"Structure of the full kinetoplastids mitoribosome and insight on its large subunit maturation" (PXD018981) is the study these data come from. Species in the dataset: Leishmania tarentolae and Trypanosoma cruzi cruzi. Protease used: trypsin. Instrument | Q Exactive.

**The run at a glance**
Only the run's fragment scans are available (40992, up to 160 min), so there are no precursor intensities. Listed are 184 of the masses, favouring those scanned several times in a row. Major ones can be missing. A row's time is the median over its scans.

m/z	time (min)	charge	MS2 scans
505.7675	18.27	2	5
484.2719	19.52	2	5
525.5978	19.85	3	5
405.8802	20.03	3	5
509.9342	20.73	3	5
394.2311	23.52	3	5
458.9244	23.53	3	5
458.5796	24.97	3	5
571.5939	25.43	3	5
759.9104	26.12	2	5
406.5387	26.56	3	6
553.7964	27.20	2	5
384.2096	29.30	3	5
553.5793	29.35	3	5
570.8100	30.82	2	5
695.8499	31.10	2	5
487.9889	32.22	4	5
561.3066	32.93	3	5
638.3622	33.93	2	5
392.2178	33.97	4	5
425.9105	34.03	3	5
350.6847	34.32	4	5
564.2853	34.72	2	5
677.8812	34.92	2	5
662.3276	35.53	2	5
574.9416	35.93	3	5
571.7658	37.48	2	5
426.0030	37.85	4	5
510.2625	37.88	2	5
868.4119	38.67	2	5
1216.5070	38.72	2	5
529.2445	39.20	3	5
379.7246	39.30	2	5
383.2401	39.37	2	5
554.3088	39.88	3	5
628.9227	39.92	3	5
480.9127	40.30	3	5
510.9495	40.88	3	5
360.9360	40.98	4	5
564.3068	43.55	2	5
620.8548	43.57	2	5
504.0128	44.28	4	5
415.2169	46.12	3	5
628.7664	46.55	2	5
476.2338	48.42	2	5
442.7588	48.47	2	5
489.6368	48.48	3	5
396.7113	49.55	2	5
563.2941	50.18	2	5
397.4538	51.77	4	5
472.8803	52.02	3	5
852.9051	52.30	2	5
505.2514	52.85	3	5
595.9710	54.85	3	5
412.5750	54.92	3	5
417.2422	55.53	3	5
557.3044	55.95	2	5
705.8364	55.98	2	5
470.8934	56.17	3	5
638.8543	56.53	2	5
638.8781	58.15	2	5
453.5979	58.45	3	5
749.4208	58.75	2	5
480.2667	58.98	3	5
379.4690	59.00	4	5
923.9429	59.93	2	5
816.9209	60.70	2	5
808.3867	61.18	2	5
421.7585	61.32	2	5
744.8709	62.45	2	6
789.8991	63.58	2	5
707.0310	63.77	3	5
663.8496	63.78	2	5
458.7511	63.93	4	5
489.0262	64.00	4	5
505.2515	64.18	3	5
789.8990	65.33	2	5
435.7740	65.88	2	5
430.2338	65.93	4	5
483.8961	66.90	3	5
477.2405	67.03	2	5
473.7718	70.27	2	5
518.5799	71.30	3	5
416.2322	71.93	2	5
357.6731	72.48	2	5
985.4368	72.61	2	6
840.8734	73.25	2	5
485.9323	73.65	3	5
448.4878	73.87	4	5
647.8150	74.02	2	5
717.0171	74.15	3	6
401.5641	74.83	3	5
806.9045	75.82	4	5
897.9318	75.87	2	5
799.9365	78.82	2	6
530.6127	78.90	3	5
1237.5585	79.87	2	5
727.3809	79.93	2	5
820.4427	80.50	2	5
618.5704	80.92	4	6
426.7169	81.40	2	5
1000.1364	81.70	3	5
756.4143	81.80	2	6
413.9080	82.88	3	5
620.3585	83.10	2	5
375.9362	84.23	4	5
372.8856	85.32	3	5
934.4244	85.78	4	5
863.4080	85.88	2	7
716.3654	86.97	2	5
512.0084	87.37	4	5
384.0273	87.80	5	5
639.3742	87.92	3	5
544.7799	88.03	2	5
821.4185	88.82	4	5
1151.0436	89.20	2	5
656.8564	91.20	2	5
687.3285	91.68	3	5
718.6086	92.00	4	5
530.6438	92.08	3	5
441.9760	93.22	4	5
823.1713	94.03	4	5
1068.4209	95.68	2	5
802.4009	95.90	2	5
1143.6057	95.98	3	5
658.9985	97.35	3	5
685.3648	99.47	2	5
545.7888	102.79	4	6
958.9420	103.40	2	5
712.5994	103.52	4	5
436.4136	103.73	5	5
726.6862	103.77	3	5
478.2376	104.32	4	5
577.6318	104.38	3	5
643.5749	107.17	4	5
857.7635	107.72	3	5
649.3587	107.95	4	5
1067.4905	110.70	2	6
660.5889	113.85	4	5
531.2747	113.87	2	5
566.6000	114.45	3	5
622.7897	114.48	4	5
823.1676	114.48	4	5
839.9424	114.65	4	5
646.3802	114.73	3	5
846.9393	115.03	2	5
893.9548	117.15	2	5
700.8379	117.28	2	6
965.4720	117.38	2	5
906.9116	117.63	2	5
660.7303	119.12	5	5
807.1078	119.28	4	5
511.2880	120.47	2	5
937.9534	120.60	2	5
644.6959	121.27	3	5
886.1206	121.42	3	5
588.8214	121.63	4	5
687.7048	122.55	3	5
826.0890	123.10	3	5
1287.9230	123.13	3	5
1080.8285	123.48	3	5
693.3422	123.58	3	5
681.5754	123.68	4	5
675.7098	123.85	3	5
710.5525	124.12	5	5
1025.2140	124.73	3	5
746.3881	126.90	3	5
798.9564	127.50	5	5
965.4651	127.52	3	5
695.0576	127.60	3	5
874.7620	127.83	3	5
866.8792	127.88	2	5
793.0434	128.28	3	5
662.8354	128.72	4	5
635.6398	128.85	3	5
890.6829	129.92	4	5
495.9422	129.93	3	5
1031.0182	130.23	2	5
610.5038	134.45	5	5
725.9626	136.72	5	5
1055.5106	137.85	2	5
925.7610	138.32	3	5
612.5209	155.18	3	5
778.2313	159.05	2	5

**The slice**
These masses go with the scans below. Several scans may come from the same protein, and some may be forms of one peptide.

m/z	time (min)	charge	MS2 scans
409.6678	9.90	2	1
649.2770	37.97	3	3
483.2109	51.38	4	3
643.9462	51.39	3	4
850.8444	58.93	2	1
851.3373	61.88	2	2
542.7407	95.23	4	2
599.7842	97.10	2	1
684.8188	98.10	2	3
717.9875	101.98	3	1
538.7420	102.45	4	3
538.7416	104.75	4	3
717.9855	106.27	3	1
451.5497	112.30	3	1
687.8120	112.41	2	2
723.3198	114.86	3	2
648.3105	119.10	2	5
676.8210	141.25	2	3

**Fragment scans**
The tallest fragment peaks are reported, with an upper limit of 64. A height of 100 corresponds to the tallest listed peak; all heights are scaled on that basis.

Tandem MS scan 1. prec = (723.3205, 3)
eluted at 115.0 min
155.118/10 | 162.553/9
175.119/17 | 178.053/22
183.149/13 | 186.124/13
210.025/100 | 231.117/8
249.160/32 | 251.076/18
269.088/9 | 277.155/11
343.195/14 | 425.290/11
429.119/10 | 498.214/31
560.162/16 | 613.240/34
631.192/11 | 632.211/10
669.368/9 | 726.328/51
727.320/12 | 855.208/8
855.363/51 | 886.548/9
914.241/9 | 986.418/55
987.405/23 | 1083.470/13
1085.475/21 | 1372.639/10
Plausible peptides: {"DH[+15.9949]C[+57.0215]MAGKGPIVMELDC[+57.0215]YR": 0.75, "DHC[+57.0215]M[+15.9949]AGKGPIVMELDC[+57.0215]YR": 0.25}
Peak identities (best match): y1 = 175.119 | GK internal = 186.124 | VM internal = 231.117 | b2-H2O = 251.076 | b2 = 269.088 | b3 = 429.119 | y3 = 498.214 | b4 = 560.162 | y4 = 613.240 | b5 = 631.192 | y5 = 726.328 | y6 = 855.363 | b10 = 1083.470 | y8 = 1085.475

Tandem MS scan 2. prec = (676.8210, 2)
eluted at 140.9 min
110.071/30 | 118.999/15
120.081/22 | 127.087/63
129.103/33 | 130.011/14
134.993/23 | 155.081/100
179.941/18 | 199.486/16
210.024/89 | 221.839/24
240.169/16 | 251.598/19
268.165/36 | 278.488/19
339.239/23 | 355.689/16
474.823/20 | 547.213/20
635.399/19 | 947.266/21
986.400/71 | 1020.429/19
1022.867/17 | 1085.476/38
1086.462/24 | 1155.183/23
Plausible peptides: {"GPIVMELDC[+57.0215]YR": 0.90}
Peak identities: a2 = 127.087 | b2 = 155.081 | a3 = 240.169 | b3 = 268.165 | y7 = 986.400 | y8 = 1085.476

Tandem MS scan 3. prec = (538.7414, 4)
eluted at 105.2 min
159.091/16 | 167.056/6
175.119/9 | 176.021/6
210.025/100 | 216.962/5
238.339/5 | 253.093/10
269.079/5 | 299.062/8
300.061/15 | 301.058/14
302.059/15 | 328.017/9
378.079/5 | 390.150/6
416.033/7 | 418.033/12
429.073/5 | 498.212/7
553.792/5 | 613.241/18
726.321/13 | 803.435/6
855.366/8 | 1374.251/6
Plausible peptides: {"DHC[+57.0215]MAGKGPIVMELDC[+57.0215]YR": 0.90}
Peak identities: y1 = 175.119 | b2 = 253.093 | y3 = 498.212 | y4 = 613.241 | y5 = 726.321 | y6 = 855.366

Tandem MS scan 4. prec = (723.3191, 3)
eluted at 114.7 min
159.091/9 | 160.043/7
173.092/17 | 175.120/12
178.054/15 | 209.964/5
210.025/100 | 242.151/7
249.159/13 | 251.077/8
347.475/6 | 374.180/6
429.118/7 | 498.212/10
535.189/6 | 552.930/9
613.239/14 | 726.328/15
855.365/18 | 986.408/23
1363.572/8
Relative to scan 3, this peptide measures about 16.00 Da heavier. The peaks in common include that scan's y1, y3, y4, y5 and y6.
Plausible peptides: {"DHC[+57.0215]M[+15.9949]AGKGPIVMELDC[+57.0215]YR": 0.85}
Peak identities: y1 = 175.120 | y3 = 498.212 | y4 = 613.239 | y5 = 726.328 | y6 = 855.365 | y7 = 986.408

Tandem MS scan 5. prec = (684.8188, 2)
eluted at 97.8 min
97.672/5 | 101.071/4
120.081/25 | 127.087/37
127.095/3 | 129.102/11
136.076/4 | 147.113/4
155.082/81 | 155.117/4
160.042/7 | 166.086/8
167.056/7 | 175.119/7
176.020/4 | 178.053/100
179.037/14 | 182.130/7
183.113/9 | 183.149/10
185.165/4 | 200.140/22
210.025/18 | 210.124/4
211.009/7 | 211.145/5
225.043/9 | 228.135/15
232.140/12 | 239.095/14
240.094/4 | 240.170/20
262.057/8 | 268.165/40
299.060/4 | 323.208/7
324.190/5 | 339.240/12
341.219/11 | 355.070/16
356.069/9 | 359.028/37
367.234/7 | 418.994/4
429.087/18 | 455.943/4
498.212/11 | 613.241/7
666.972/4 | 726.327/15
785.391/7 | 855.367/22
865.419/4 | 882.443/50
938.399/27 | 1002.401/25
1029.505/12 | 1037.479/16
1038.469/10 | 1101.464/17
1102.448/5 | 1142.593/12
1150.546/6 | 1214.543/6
Against scan 2, this peptide measures about 16.00 Da heavier. The peaks in common include scan 2's b2 and b3. Moved by the same mass: scan 2's y7 to 1002.401, y8 to 1101.464.
Plausible peptides: {"GPIVM[+15.9949]ELDC[+57.0215]YR": 0.99}
Peak identities: a2 = 127.087 | immonium Y = 136.076 | b2 = 155.082 | y1 = 175.119 | a3 = 240.170 | b3 = 268.165 | a4 = 339.240 | b4 = 367.234 | y3 = 498.212 | y4 = 613.241 | y5 = 726.327 | y6 = 855.367 | y7-CH4SO = 938.399 | y7 = 1002.401 | y8-CH4SO = 1037.479 | y8 = 1101.464 | y9 = 1214.543
Further peaks fit a co-eluting peptide: QVLFPPNNLDGR, charge 2, m/z 685.36; its peaks: b2 = 228.135 | y2 = 232.140 | b3 = 341.219 | y7 = 785.391 | y8 = 882.443 | y9 = 1029.505 | y10 = 1142.593

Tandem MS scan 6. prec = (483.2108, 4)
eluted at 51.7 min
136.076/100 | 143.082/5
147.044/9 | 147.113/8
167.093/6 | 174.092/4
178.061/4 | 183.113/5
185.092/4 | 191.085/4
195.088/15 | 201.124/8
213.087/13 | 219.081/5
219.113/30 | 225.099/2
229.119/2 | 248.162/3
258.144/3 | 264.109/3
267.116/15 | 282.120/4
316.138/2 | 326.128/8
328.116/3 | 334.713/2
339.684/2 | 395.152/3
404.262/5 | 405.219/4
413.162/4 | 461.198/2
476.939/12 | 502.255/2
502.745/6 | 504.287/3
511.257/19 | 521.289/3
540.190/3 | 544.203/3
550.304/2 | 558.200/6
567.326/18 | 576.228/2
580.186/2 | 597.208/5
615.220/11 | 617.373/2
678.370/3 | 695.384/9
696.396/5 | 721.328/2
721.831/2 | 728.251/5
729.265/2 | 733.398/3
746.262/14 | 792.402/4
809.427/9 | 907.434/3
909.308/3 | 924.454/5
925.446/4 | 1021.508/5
Plausible peptides: {"YMGHSMSDPDNQYRTK": 0.99}
Peak identities: immonium Y = 136.076 | y1 = 147.113 | GH-CO internal = 167.093 | DP-CO internal = 185.092 | SM-CO internal = 191.085 | GH internal = 195.088 | DP internal = 213.087 | SM internal = 219.081 | HS internal = 225.099 | y2 = 248.162 | GHS-H2O internal = 264.109 | a2 = 267.116 | GHS internal = 282.120 | MGH internal = 326.128 | DPD internal = 328.116 | y5-NH3++ = 339.684 | y3 = 404.262 | y6++ = 405.219 | MGHS internal = 413.162 | y8-H2O++ = 502.255 | y8-NH3++ = 502.745 | y8++ = 511.257 | y4-NH3 = 550.304 | y4 = 567.326 | b5 = 576.228 | y5 = 695.384 | y12++ = 721.328 | y12++ iso1 = 721.831 | y6-NH3 = 792.402 | y6 = 809.427 | y7-NH3 = 907.434 | y7 = 924.454 | y8 = 1021.508

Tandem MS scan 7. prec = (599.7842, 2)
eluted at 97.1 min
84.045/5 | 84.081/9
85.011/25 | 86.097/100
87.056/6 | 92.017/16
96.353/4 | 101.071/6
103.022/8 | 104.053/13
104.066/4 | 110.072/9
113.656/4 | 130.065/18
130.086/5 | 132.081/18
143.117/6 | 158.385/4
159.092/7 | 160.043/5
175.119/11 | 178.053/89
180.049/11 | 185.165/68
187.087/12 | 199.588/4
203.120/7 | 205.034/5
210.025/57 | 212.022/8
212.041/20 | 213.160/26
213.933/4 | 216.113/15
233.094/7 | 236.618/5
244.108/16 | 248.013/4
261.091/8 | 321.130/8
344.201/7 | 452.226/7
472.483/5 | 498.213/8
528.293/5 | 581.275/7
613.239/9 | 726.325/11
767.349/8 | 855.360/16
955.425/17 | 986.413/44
Relative to scan 3, this peptide measures about 953.38 Da lighter. Shared peaks include that scan's y1, y3, y4, y5 and y6.
Plausible peptides: {"IVMELDC[+57.0215]YR": 0.99}
Peak identities: immonium E-H2O = 84.045 | immonium L/I = 86.097 | immonium M = 104.053 | y1 = 175.119 | a2 = 185.165 | b2 = 213.160 | b3 = 344.201 | y3 = 498.213 | y4 = 613.239 | y5 = 726.325 | y6 = 855.360 | y7 = 986.413

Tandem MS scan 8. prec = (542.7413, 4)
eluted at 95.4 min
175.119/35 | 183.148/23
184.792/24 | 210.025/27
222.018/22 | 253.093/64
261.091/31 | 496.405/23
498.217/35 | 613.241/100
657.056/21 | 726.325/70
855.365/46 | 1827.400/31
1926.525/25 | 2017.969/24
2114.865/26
The same neutral mass as scan 4, at another charge, but 19 min earlier. Shared peaks include scan 4's y1, y3, y4, y5 and y6.
Plausible peptides: {"DHC[+57.0215]M[+15.9949]AGKGPIVMELDC[+57.0215]YR": 0.60, "DHC[+57.0215]MAGKGPIVM[+15.9949]ELDC[+57.0215]YR": 0.30}
Peak identities (best match): y1 = 175.119 | b2 = 253.093 | ME internal = 261.091 | y3 = 498.217 | y4 = 613.241 | y5 = 726.325 | y6 = 855.365

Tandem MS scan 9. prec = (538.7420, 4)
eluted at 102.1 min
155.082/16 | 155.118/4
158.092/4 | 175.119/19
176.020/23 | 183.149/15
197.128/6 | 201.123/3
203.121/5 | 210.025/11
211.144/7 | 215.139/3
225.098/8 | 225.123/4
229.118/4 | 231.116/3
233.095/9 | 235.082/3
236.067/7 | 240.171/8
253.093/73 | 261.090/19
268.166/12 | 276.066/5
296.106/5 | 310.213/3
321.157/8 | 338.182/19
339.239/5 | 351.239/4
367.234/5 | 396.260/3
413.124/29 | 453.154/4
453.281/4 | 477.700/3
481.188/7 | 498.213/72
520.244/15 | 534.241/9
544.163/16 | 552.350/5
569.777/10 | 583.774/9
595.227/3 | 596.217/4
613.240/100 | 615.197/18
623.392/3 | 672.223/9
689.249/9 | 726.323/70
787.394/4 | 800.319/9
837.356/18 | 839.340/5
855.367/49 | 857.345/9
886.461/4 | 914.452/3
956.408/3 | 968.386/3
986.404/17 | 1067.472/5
The same precursor as scan 3, but 3 min earlier. Recurring here: that scan's b2, y1, y3, y4, y5 and y6.
Plausible peptides: {"DHC[+57.0215]MAGKGPIVMELDC[+57.0215]YR": 0.99}
Peak identities: GP internal = 155.082 | y1-NH3 = 158.092 | y1 = 175.119 | PI-CO internal = 183.149 | LD-CO internal = 201.123 | VM-CO internal = 203.121 | PI internal = 211.144 | a2 = 225.098 | LD internal = 229.118 | VM internal = 231.116 | ME-CO internal = 233.095 | b2-H2O = 235.082 | b2 = 253.093 | ME internal = 261.090 | GPI internal = 268.166 | DC[+57.0215] internal = 276.066 | PIV internal = 310.213 | y2-NH3 = 321.157 | y2 = 338.182 | GPIV internal = 367.234 | KGPI internal = 396.260 | b3 = 413.124 | b9++ = 477.700 | y3-NH3 = 481.188 | y3 = 498.213 | b10++ = 534.241 | b4 = 544.163 | b11++ = 583.774 | y4-H2O = 595.227 | y4-NH3 = 596.217 | y4 = 613.240 | b5 = 615.197 | b6 = 672.223 | y5 = 726.323 | b7 = 800.319 | y6-H2O = 837.356 | y6 = 855.367 | b8 = 857.345 | y7 = 986.404 | b10 = 1067.472

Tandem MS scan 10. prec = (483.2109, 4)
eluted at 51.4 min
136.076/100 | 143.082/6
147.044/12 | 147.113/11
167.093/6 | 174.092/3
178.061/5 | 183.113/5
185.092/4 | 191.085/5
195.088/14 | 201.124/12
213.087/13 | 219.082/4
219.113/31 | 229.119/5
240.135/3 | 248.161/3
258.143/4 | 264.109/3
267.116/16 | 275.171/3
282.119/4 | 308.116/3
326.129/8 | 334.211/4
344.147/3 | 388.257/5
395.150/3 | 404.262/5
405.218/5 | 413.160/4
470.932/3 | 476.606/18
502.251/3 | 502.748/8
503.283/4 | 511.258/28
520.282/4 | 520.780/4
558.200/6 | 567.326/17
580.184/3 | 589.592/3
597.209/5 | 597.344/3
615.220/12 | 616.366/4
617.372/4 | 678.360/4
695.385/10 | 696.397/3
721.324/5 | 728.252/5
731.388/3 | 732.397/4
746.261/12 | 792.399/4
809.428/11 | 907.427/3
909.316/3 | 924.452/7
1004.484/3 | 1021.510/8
Same precursor as scan 6 and at about the same time. Shared peaks include that scan's y4, y5, y6, y6++, y7, y8, y8++ and y12++.
Plausible peptides: {"YMGHSMSDPDNQYRTK": 0.99}
Peak identities: immonium Y = 136.076 | y1 = 147.113 | GH-CO internal = 167.093 | DP-CO internal = 185.092 | SM-CO internal = 191.085 | GH internal = 195.088 | DP internal = 213.087 | SM internal = 219.082 | y2 = 248.161 | GHS-H2O internal = 264.109 | a2 = 267.116 | GHS internal = 282.119 | MGH internal = 326.129 | y3 = 404.262 | y6++ = 405.218 | MGHS internal = 413.160 | y8-H2O++ = 502.251 | y8-NH3++ = 502.748 | y8++ = 511.258 | y4 = 567.326 | y15+++ = 589.592 | y5-NH3 = 678.360 | y5 = 695.385 | y12++ = 721.324 | y6-NH3 = 792.399 | y6 = 809.428 | y7-NH3 = 907.427 | b8 = 909.316 | y7 = 924.452 | y8-NH3 = 1004.484 | y8 = 1021.510

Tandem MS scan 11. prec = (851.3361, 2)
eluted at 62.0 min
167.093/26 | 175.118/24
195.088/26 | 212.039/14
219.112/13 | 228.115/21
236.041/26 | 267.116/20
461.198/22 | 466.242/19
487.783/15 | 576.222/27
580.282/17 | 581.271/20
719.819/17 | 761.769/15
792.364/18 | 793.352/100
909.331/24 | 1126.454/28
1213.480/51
Compared with scan 6, this peptide measures about 228.16 Da lighter. Shared peaks include scan 6's b5. Shifted by that mass: scan 6's y6 to 581.271 (y4 here), y8 to 793.352 (y6 here).
Plausible peptides: {"YMGHSMSDPDN[+0.9840]QYR": 0.90}
Peak identities: GH-CO internal = 167.093 | y1 = 175.118 | GH internal = 195.088 | a2 = 267.116 | y3 = 466.242 | b5 = 576.222 | y4 = 581.271 | y6 = 793.352 | b8 = 909.331 | y9 = 1126.454 | y10 = 1213.480

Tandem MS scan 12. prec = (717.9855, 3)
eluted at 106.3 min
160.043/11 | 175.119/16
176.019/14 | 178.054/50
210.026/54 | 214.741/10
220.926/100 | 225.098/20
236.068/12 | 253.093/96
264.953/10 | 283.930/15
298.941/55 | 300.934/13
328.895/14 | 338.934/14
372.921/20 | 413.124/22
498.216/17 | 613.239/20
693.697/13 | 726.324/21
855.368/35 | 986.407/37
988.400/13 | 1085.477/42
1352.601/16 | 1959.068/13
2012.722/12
The same neutral mass as scan 3, in a different charge state. The peaks in common include scan 3's b2, y1, y3, y4, y5 and y6.
Plausible peptides: {"DHC[+57.0215]MAGKGPIVMELDC[+57.0215]YR": 0.99}
Peak identities: y1 = 175.119 | a2 = 225.098 | b2 = 253.093 | b3 = 413.124 | y3 = 498.216 | y4 = 613.239 | y5 = 726.324 | y6 = 855.368 | y7 = 986.407 | y8 = 1085.477

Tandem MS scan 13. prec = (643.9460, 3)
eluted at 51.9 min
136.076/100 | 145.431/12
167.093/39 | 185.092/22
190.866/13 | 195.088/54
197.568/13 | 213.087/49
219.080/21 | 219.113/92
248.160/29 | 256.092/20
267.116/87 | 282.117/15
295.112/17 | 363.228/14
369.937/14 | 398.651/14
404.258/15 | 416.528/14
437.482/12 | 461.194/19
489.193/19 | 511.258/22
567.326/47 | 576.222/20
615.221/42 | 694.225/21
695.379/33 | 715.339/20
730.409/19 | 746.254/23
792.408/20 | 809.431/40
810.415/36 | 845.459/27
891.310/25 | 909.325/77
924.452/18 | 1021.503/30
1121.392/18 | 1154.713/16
The same neutral mass as scan 10, in a different charge state. Shared peaks include that scan's y2, y3, y4, y5, y6, y7, y8 and y8++.
Plausible peptides: {"YMGHSMSDPDNQYRTK": 0.99}
Peak identities: immonium Y = 136.076 | GH-CO internal = 167.093 | DP-CO internal = 185.092 | GH internal = 195.088 | DP internal = 213.087 | SM internal = 219.080 | y2 = 248.160 | a2 = 267.116 | GHS internal = 282.117 | b2 = 295.112 | y3 = 404.258 | a4 = 461.194 | b4 = 489.193 | y8++ = 511.258 | y4 = 567.326 | b5 = 576.222 | y5 = 695.379 | y6-NH3 = 792.408 | y6 = 809.431 | b8-H2O = 891.310 | b8 = 909.325 | y7 = 924.452 | y8 = 1021.503 | b10 = 1121.392

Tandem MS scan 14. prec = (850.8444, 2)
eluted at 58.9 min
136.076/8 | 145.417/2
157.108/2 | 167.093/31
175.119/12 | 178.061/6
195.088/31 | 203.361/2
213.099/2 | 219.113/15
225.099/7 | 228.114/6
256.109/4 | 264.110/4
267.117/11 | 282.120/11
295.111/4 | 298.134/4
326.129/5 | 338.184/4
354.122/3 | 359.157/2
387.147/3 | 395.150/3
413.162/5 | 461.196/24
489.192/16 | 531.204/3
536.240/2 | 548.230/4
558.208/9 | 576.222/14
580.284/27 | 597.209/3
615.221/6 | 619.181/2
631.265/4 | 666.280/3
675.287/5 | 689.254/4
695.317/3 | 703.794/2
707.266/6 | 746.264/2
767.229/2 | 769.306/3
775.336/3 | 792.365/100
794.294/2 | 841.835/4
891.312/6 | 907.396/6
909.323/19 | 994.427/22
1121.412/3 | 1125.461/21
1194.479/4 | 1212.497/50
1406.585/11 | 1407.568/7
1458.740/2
Relative to scan 11, the neutral mass is about 0.98 Da lighter. The peaks in common include that scan's b5, b8 and y1. Moved by the same mass: scan 11's y4 to 580.284, y6 to 792.365, y9 to 1125.461, y10 to 1212.497.
Plausible peptides: {"YMGHSMSDPDNQYR": 0.99}
Peak identities: immonium Y = 136.076 | y1-H2O = 157.108 | GH-CO internal = 167.093 | y1 = 175.119 | GH internal = 195.088 | HS internal = 225.099 | GHS-H2O internal = 264.110 | a2 = 267.117 | GHS internal = 282.120 | b2 = 295.111 | MGH internal = 326.129 | y2 = 338.184 | MGHS internal = 413.162 | a4 = 461.196 | b4 = 489.192 | a5 = 548.230 | b5-H2O = 558.208 | b5 = 576.222 | y4 = 580.284 | y11-H2O++ = 666.280 | y11++ = 675.287 | b6-H2O = 689.254 | y5 = 695.317 | y12++ = 703.794 | b6 = 707.266 | y13++ = 769.306 | y6-NH3 = 775.336 | y6 = 792.365 | b7 = 794.294 | precursor-H2O++ = 841.835 | b8-H2O = 891.312 | y7 = 907.396 | b8 = 909.323 | y8 = 994.427 | b10 = 1121.412 | y9 = 1125.461 | y10-H2O = 1194.479 | y10 = 1212.497 | y12 = 1406.585

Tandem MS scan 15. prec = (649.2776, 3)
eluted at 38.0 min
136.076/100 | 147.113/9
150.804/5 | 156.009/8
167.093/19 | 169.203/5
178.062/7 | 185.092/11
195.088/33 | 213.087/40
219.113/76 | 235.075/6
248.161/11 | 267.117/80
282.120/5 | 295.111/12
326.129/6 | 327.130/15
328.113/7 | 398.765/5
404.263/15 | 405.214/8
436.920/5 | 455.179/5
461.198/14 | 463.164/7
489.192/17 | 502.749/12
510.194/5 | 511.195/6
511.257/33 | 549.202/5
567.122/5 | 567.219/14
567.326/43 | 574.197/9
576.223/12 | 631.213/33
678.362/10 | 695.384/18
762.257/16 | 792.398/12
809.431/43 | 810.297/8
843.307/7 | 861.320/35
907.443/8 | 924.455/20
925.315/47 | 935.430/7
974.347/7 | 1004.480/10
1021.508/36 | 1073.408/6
Against scan 13, the neutral mass is about 15.99 Da heavier. The peaks in common include that scan's y2, y3, y4, y5, y6, y7, y8 and y8++. Shifted by that mass: scan 13's b8 to 925.315.
Plausible peptides: {"YMGHSM[+15.9949]SDPDNQYRTK": 0.99}
Peak identities: immonium Y = 136.076 | y1 = 147.113 | GH-CO internal = 167.093 | DP-CO internal = 185.092 | GH internal = 195.088 | DP internal = 213.087 | SM[+15.9949] internal = 235.075 | y2 = 248.161 | a2 = 267.117 | GHS internal = 282.120 | b2 = 295.111 | MGH internal = 326.129 | PDN internal = 327.130 | DPD internal = 328.113 | y3 = 404.263 | y6++ = 405.214 | a4 = 461.198 | b8++ = 463.164 | b4 = 489.192 | y8-NH3++ = 502.749 | y8++ = 511.257 | y4 = 567.326 | b5 = 576.223 | y5-NH3 = 678.362 | y5 = 695.384 | y6-NH3 = 792.398 | y6 = 809.431 | b7 = 810.297 | b8-CH4SO = 861.320 | y7 = 924.455 | b8 = 925.315 | y8-NH3 = 1004.480 | y8 = 1021.508

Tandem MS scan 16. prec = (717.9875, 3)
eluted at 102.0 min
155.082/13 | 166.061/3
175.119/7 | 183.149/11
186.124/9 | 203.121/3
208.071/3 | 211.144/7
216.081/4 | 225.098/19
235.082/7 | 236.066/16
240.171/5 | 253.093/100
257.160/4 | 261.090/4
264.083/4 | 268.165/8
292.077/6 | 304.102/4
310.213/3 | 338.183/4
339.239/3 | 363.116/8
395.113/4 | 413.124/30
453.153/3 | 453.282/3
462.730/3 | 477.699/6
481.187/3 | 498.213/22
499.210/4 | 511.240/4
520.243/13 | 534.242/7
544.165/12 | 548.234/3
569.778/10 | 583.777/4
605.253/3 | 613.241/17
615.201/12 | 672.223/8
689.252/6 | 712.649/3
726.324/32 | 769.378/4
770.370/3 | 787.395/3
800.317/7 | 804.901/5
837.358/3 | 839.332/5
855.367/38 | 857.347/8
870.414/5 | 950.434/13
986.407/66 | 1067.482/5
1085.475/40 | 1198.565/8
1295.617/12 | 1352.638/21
Same neutral mass as scan 9, in a different charge state and at about the same time. The peaks in common include scan 9's b11++, y1, y2, y3, y4, y5, y6 and y7.
Plausible peptides: {"DHC[+57.0215]MAGKGPIVMELDC[+57.0215]YR": 0.99}
Peak identities: GP internal = 155.082 | y1 = 175.119 | PI-CO internal = 183.149 | GK internal = 186.124 | PI internal = 211.144 | a2 = 225.098 | b2-H2O = 235.082 | b2 = 253.093 | AGK internal = 257.160 | ME internal = 261.090 | C[+57.0215]M-CO internal = 264.083 | GPI internal = 268.165 | C[+57.0215]M internal = 292.077 | PIV internal = 310.213 | y2 = 338.183 | C[+57.0215]MA internal = 363.116 | b3-H2O = 395.113 | b3 = 413.124 | b9++ = 477.699 | y3-NH3 = 481.187 | y3 = 498.213 | b10++ = 534.242 | b4 = 544.165 | b11++ = 583.777 | y4 = 613.241 | b5 = 615.201 | b6 = 672.223 | y5 = 726.324 | y13++ = 769.378 | b7 = 800.317 | y14++ = 804.901 | y6-H2O = 837.358 | b8-H2O = 839.332 | y6 = 855.367 | b8 = 857.347 | y15++ = 870.414 | y16++ = 950.434 | y7 = 986.407 | b10 = 1067.482 | y8 = 1085.475 | y9 = 1198.565 | y10 = 1295.617 | y11 = 1352.638

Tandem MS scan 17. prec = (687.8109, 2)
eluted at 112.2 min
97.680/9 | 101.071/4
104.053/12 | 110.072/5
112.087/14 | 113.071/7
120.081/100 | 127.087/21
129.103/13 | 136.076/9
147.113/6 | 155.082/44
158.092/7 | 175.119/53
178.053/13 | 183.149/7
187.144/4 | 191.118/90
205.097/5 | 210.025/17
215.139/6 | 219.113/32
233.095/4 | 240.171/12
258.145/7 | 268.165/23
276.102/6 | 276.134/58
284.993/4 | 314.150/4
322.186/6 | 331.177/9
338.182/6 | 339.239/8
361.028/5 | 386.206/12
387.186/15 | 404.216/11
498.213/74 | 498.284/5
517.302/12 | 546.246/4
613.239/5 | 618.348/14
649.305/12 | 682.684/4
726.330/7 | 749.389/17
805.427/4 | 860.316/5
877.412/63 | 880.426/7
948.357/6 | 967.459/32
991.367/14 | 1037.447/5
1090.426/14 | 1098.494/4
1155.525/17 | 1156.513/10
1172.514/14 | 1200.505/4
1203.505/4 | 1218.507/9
Compared with scan 5, the neutral mass is about 5.98 Da heavier. The peaks in common include scan 5's b2, b3, y1, y3, y4 and y5.
Plausible peptides: {"GPIVMELDC[+57.0215]YR with a sodium ion in place of a proton (+21.982 Da) (unlocalised)": 0.90}
Peak identities: immonium M = 104.053 | immonium R-NH3 = 112.087 | a2 = 127.087 | immonium Y = 136.076 | b2 = 155.082 | y1-NH3 = 158.092 | y1 = 175.119 | a3 = 240.171 | b3 = 268.165 | y2 = 338.182 | y3 = 498.213 | y4 = 613.239 | b6 = 649.305 | y5 = 726.330 | y6-NH3 = 860.316 | b8 = 877.412 | y7-NH3 = 991.367 | b9 = 1037.447 | y8-NH3 = 1090.426 | a10 = 1172.514 | b10 = 1200.505 | y9-NH3 = 1203.505

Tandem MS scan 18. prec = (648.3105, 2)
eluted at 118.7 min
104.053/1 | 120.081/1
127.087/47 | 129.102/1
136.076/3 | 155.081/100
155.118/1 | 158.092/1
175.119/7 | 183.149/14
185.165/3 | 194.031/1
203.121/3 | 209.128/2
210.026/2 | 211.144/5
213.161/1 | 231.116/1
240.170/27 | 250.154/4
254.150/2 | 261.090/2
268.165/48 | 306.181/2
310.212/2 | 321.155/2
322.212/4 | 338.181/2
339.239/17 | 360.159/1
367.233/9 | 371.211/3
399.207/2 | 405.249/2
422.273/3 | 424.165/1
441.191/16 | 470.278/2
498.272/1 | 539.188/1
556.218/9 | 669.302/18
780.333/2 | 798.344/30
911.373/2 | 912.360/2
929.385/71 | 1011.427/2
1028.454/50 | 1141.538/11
Compared with scan 2, the neutral mass is about 57.02 Da lighter. Shared peaks include that scan's b2 and b3. Moved by the same mass: that scan's y7 to 929.385, y8 to 1028.454.
Plausible peptides: {"GPIVMELDCYR": 0.99}
Peak identities: immonium M = 104.053 | a2 = 127.087 | immonium Y = 136.076 | b2 = 155.081 | y1-NH3 = 158.092 | y1 = 175.119 | PI-CO internal = 183.149 | IV-CO internal = 185.165 | VM-CO internal = 203.121 | PI internal = 211.144 | IV internal = 213.161 | VM internal = 231.116 | a3 = 240.170 | b3-H2O = 250.154 | ME internal = 261.090 | b3 = 268.165 | PIV internal = 310.212 | y2-NH3 = 321.155 | y2 = 338.181 | a4 = 339.239 | VME internal = 360.159 | b4 = 367.233 | y3-NH3 = 424.165 | y3 = 441.191 | a5 = 470.278 | b5 = 498.272 | y4-NH3 = 539.188 | y4 = 556.218 | y5 = 669.302 | y6-H2O = 780.333 | y6 = 798.344 | y7-H2O = 911.373 | y7-NH3 = 912.360 | y7 = 929.385 | y8-NH3 = 1011.427 | y8 = 1028.454 | y9 = 1141.538

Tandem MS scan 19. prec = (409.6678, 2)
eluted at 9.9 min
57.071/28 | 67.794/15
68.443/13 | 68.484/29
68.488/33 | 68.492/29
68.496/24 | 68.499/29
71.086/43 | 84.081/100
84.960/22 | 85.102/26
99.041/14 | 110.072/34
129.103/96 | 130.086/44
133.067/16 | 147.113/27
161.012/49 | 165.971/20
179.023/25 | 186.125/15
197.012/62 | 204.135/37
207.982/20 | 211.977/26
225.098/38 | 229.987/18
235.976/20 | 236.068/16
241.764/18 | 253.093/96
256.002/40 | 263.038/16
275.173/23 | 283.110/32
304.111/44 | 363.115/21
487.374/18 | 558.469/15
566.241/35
Plausible peptides: {"DHC[+57.0215]MAGK": 0.98}
Peak identities: immonium K-NH3 = 84.081 | immonium H = 110.072 | y1-H2O = 129.103 | y1-NH3 = 130.086 | y1 = 147.113 | y2-H2O = 186.125 | y2 = 204.135 | a2 = 225.098 | b2 = 253.093 | y3 = 275.173 | C[+57.0215]MA internal = 363.115 | y5 = 566.241

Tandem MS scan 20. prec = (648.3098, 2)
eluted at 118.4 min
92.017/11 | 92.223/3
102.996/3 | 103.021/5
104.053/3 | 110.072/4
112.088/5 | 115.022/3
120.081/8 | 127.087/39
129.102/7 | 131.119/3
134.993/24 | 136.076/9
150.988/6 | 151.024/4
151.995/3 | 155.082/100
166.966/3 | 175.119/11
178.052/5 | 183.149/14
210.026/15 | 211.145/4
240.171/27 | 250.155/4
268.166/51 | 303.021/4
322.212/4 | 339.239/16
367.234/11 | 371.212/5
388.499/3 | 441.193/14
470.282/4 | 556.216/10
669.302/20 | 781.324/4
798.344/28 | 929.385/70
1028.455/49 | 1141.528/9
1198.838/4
The same precursor as scan 18 and at about the same time. Recurring here: that scan's y1, y3, y4, y5, y6, y7, y8 and y9.
Plausible peptides: {"GPIVMELDCYR": 0.99}
Peak identities: immonium M = 104.053 | immonium R-NH3 = 112.088 | a2 = 127.087 | immonium Y = 136.076 | b2 = 155.082 | y1 = 175.119 | PI-CO internal = 183.149 | PI internal = 211.145 | a3 = 240.171 | b3-H2O = 250.155 | b3 = 268.166 | a4 = 339.239 | b4 = 367.234 | y3 = 441.193 | y4 = 556.216 | y5 = 669.302 | y6-NH3 = 781.324 | y6 = 798.344 | y7 = 929.385 | y8 = 1028.455 | y9 = 1141.528

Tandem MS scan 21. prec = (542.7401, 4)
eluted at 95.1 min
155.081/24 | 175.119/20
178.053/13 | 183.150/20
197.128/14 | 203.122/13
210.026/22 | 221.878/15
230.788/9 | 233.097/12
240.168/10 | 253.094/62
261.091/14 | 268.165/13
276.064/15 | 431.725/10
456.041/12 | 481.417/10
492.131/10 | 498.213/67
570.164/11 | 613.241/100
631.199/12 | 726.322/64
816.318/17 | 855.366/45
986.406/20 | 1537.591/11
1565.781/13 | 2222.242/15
The same neutral mass as scan 4, in a different charge state, but 20 min earlier. The peaks in common include that scan's y1, y3, y4, y5, y6 and y7.
Plausible peptides: {"DHC[+57.0215]M[+15.9949]AGKGPIVMELDC[+57.0215]YR": 0.99}
Peak identities: GP internal = 155.081 | y1 = 175.119 | ME-CO internal = 233.097 | b2 = 253.094 | ME internal = 261.091 | GPI internal = 268.165 | DC[+57.0215] internal = 276.064 | y3 = 498.213 | y4 = 613.241 | b5 = 631.199 | y5 = 726.322 | b7 = 816.318 | y6 = 855.366 | y7 = 986.406

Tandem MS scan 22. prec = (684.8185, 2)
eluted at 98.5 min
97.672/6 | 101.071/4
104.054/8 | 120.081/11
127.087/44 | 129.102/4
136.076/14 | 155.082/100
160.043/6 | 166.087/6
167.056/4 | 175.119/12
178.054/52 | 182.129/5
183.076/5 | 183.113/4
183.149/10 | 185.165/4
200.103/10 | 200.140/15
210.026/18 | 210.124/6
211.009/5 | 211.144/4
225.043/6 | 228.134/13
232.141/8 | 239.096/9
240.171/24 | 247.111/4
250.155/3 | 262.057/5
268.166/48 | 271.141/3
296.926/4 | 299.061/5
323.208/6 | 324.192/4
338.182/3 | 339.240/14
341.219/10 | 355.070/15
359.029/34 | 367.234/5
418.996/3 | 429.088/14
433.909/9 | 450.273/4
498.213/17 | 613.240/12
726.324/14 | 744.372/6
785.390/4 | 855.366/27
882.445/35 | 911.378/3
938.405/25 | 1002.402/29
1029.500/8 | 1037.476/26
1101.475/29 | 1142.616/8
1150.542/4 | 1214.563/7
The same precursor as scan 5. Shared peaks include scan 5's y1, y3, y4, y5, y6, y7, y8 and y9.
Plausible peptides: {"GPIVM[+15.9949]ELDC[+57.0215]YR": 0.99}
Peak identities: immonium M = 104.054 | a2 = 127.087 | immonium Y = 136.076 | b2 = 155.082 | y1 = 175.119 | PI-CO internal = 183.149 | PI internal = 211.144 | a3 = 240.171 | VM[+15.9949] internal = 247.111 | b3-H2O = 250.155 | b3 = 268.166 | y2 = 338.182 | a4 = 339.240 | b4 = 367.234 | b5-CH4SO = 450.273 | y3 = 498.213 | y4 = 613.240 | y5 = 726.324 | y6 = 855.366 | y7-CH4SO = 938.405 | y7 = 1002.402 | y8-CH4SO = 1037.476 | y8 = 1101.475 | y9 = 1214.563

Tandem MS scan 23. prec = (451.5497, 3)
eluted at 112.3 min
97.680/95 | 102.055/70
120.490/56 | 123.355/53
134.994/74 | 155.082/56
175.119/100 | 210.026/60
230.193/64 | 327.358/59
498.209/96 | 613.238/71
Compared with scan 18, this peptide measures about 57.02 Da heavier. The peaks in common include that scan's b2 and y1. Shifted by that mass: that scan's y3 to 498.209, y4 to 613.238.
Plausible peptides: {"GPIVMELDC[+57.0215]YR": 0.90}
Peak identities: immonium E = 102.055 | b2 = 155.082 | y1 = 175.119 | y3 = 498.209 | y4 = 613.238

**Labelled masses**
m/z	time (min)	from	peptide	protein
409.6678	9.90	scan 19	DHC[+57.0215]MAGK	pyruvate dehydrogenase (acetyl-transferring) (A0A640KF87)
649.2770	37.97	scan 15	YMGHSM[+15.9949]SDPDNQYRTK	pyruvate dehydrogenase (acetyl-transferring) (A0A640KF87)
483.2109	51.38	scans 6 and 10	YMGHSMSDPDNQYRTK	pyruvate dehydrogenase (acetyl-transferring) (A0A640KF87)
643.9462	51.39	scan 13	YMGHSMSDPDNQYRTK	pyruvate dehydrogenase (acetyl-transferring) (A0A640KF87)
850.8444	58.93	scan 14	YMGHSMSDPDNQYR	pyruvate dehydrogenase (acetyl-transferring) (A0A640KF87)
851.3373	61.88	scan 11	YMGHSMSDPDN[+0.9840]QYR	pyruvate dehydrogenase (acetyl-transferring) (A0A640KF87)
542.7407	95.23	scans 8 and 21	DHC[+57.0215]M[+15.9949]AGKGPIVMELDC[+57.0215]YR	pyruvate dehydrogenase (acetyl-transferring) (A0A640KF87)
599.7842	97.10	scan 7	IVMELDC[+57.0215]YR	pyruvate dehydrogenase (acetyl-transferring) (A0A640KF87)
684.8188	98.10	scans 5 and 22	GPIVM[+15.9949]ELDC[+57.0215]YR	pyruvate dehydrogenase (acetyl-transferring) (A0A640KF87)
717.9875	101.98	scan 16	DHC[+57.0215]MAGKGPIVMELDC[+57.0215]YR	pyruvate dehydrogenase (acetyl-transferring) (A0A640KF87)
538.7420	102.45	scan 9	DHC[+57.0215]MAGKGPIVMELDC[+57.0215]YR	pyruvate dehydrogenase (acetyl-transferring) (A0A640KF87)
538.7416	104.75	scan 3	DHC[+57.0215]MAGKGPIVMELDC[+57.0215]YR	pyruvate dehydrogenase (acetyl-transferring) (A0A640KF87)
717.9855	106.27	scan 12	DHC[+57.0215]MAGKGPIVMELDC[+57.0215]YR	pyruvate dehydrogenase (acetyl-transferring) (A0A640KF87)
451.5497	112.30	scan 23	GPIVMELDC[+57.0215]YR	pyruvate dehydrogenase (acetyl-transferring) (A0A640KF87)
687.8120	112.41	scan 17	GPIVMELDC[+57.0215]YR plus a sodium ion in place of a proton (+21.982 Da), site not determined	pyruvate dehydrogenase (acetyl-transferring) (A0A640KF87)
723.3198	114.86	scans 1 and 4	DHC[+57.0215]M[+15.9949]AGKGPIVMELDC[+57.0215]YR	pyruvate dehydrogenase (acetyl-transferring) (A0A640KF87)
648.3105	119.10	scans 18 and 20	GPIVMELDCYR	pyruvate dehydrogenase (acetyl-transferring) (A0A640KF87)
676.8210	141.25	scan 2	GPIVMELDC[+57.0215]YR	pyruvate dehydrogenase (acetyl-transferring) (A0A640KF87)

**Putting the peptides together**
- Scans 1, 2, 3, 4, 5, 6, 7, 8, 9, 10, 11, 12, 13, 14, 15, 16, 17, 18, 19, 20, 21, 22 and 23: 6 peptides of pyruvate dehydrogenase (acetyl-transferring) (LtaPh_1813400, A0A640KF87). These scans cover residues 262-295 of its 378 residues.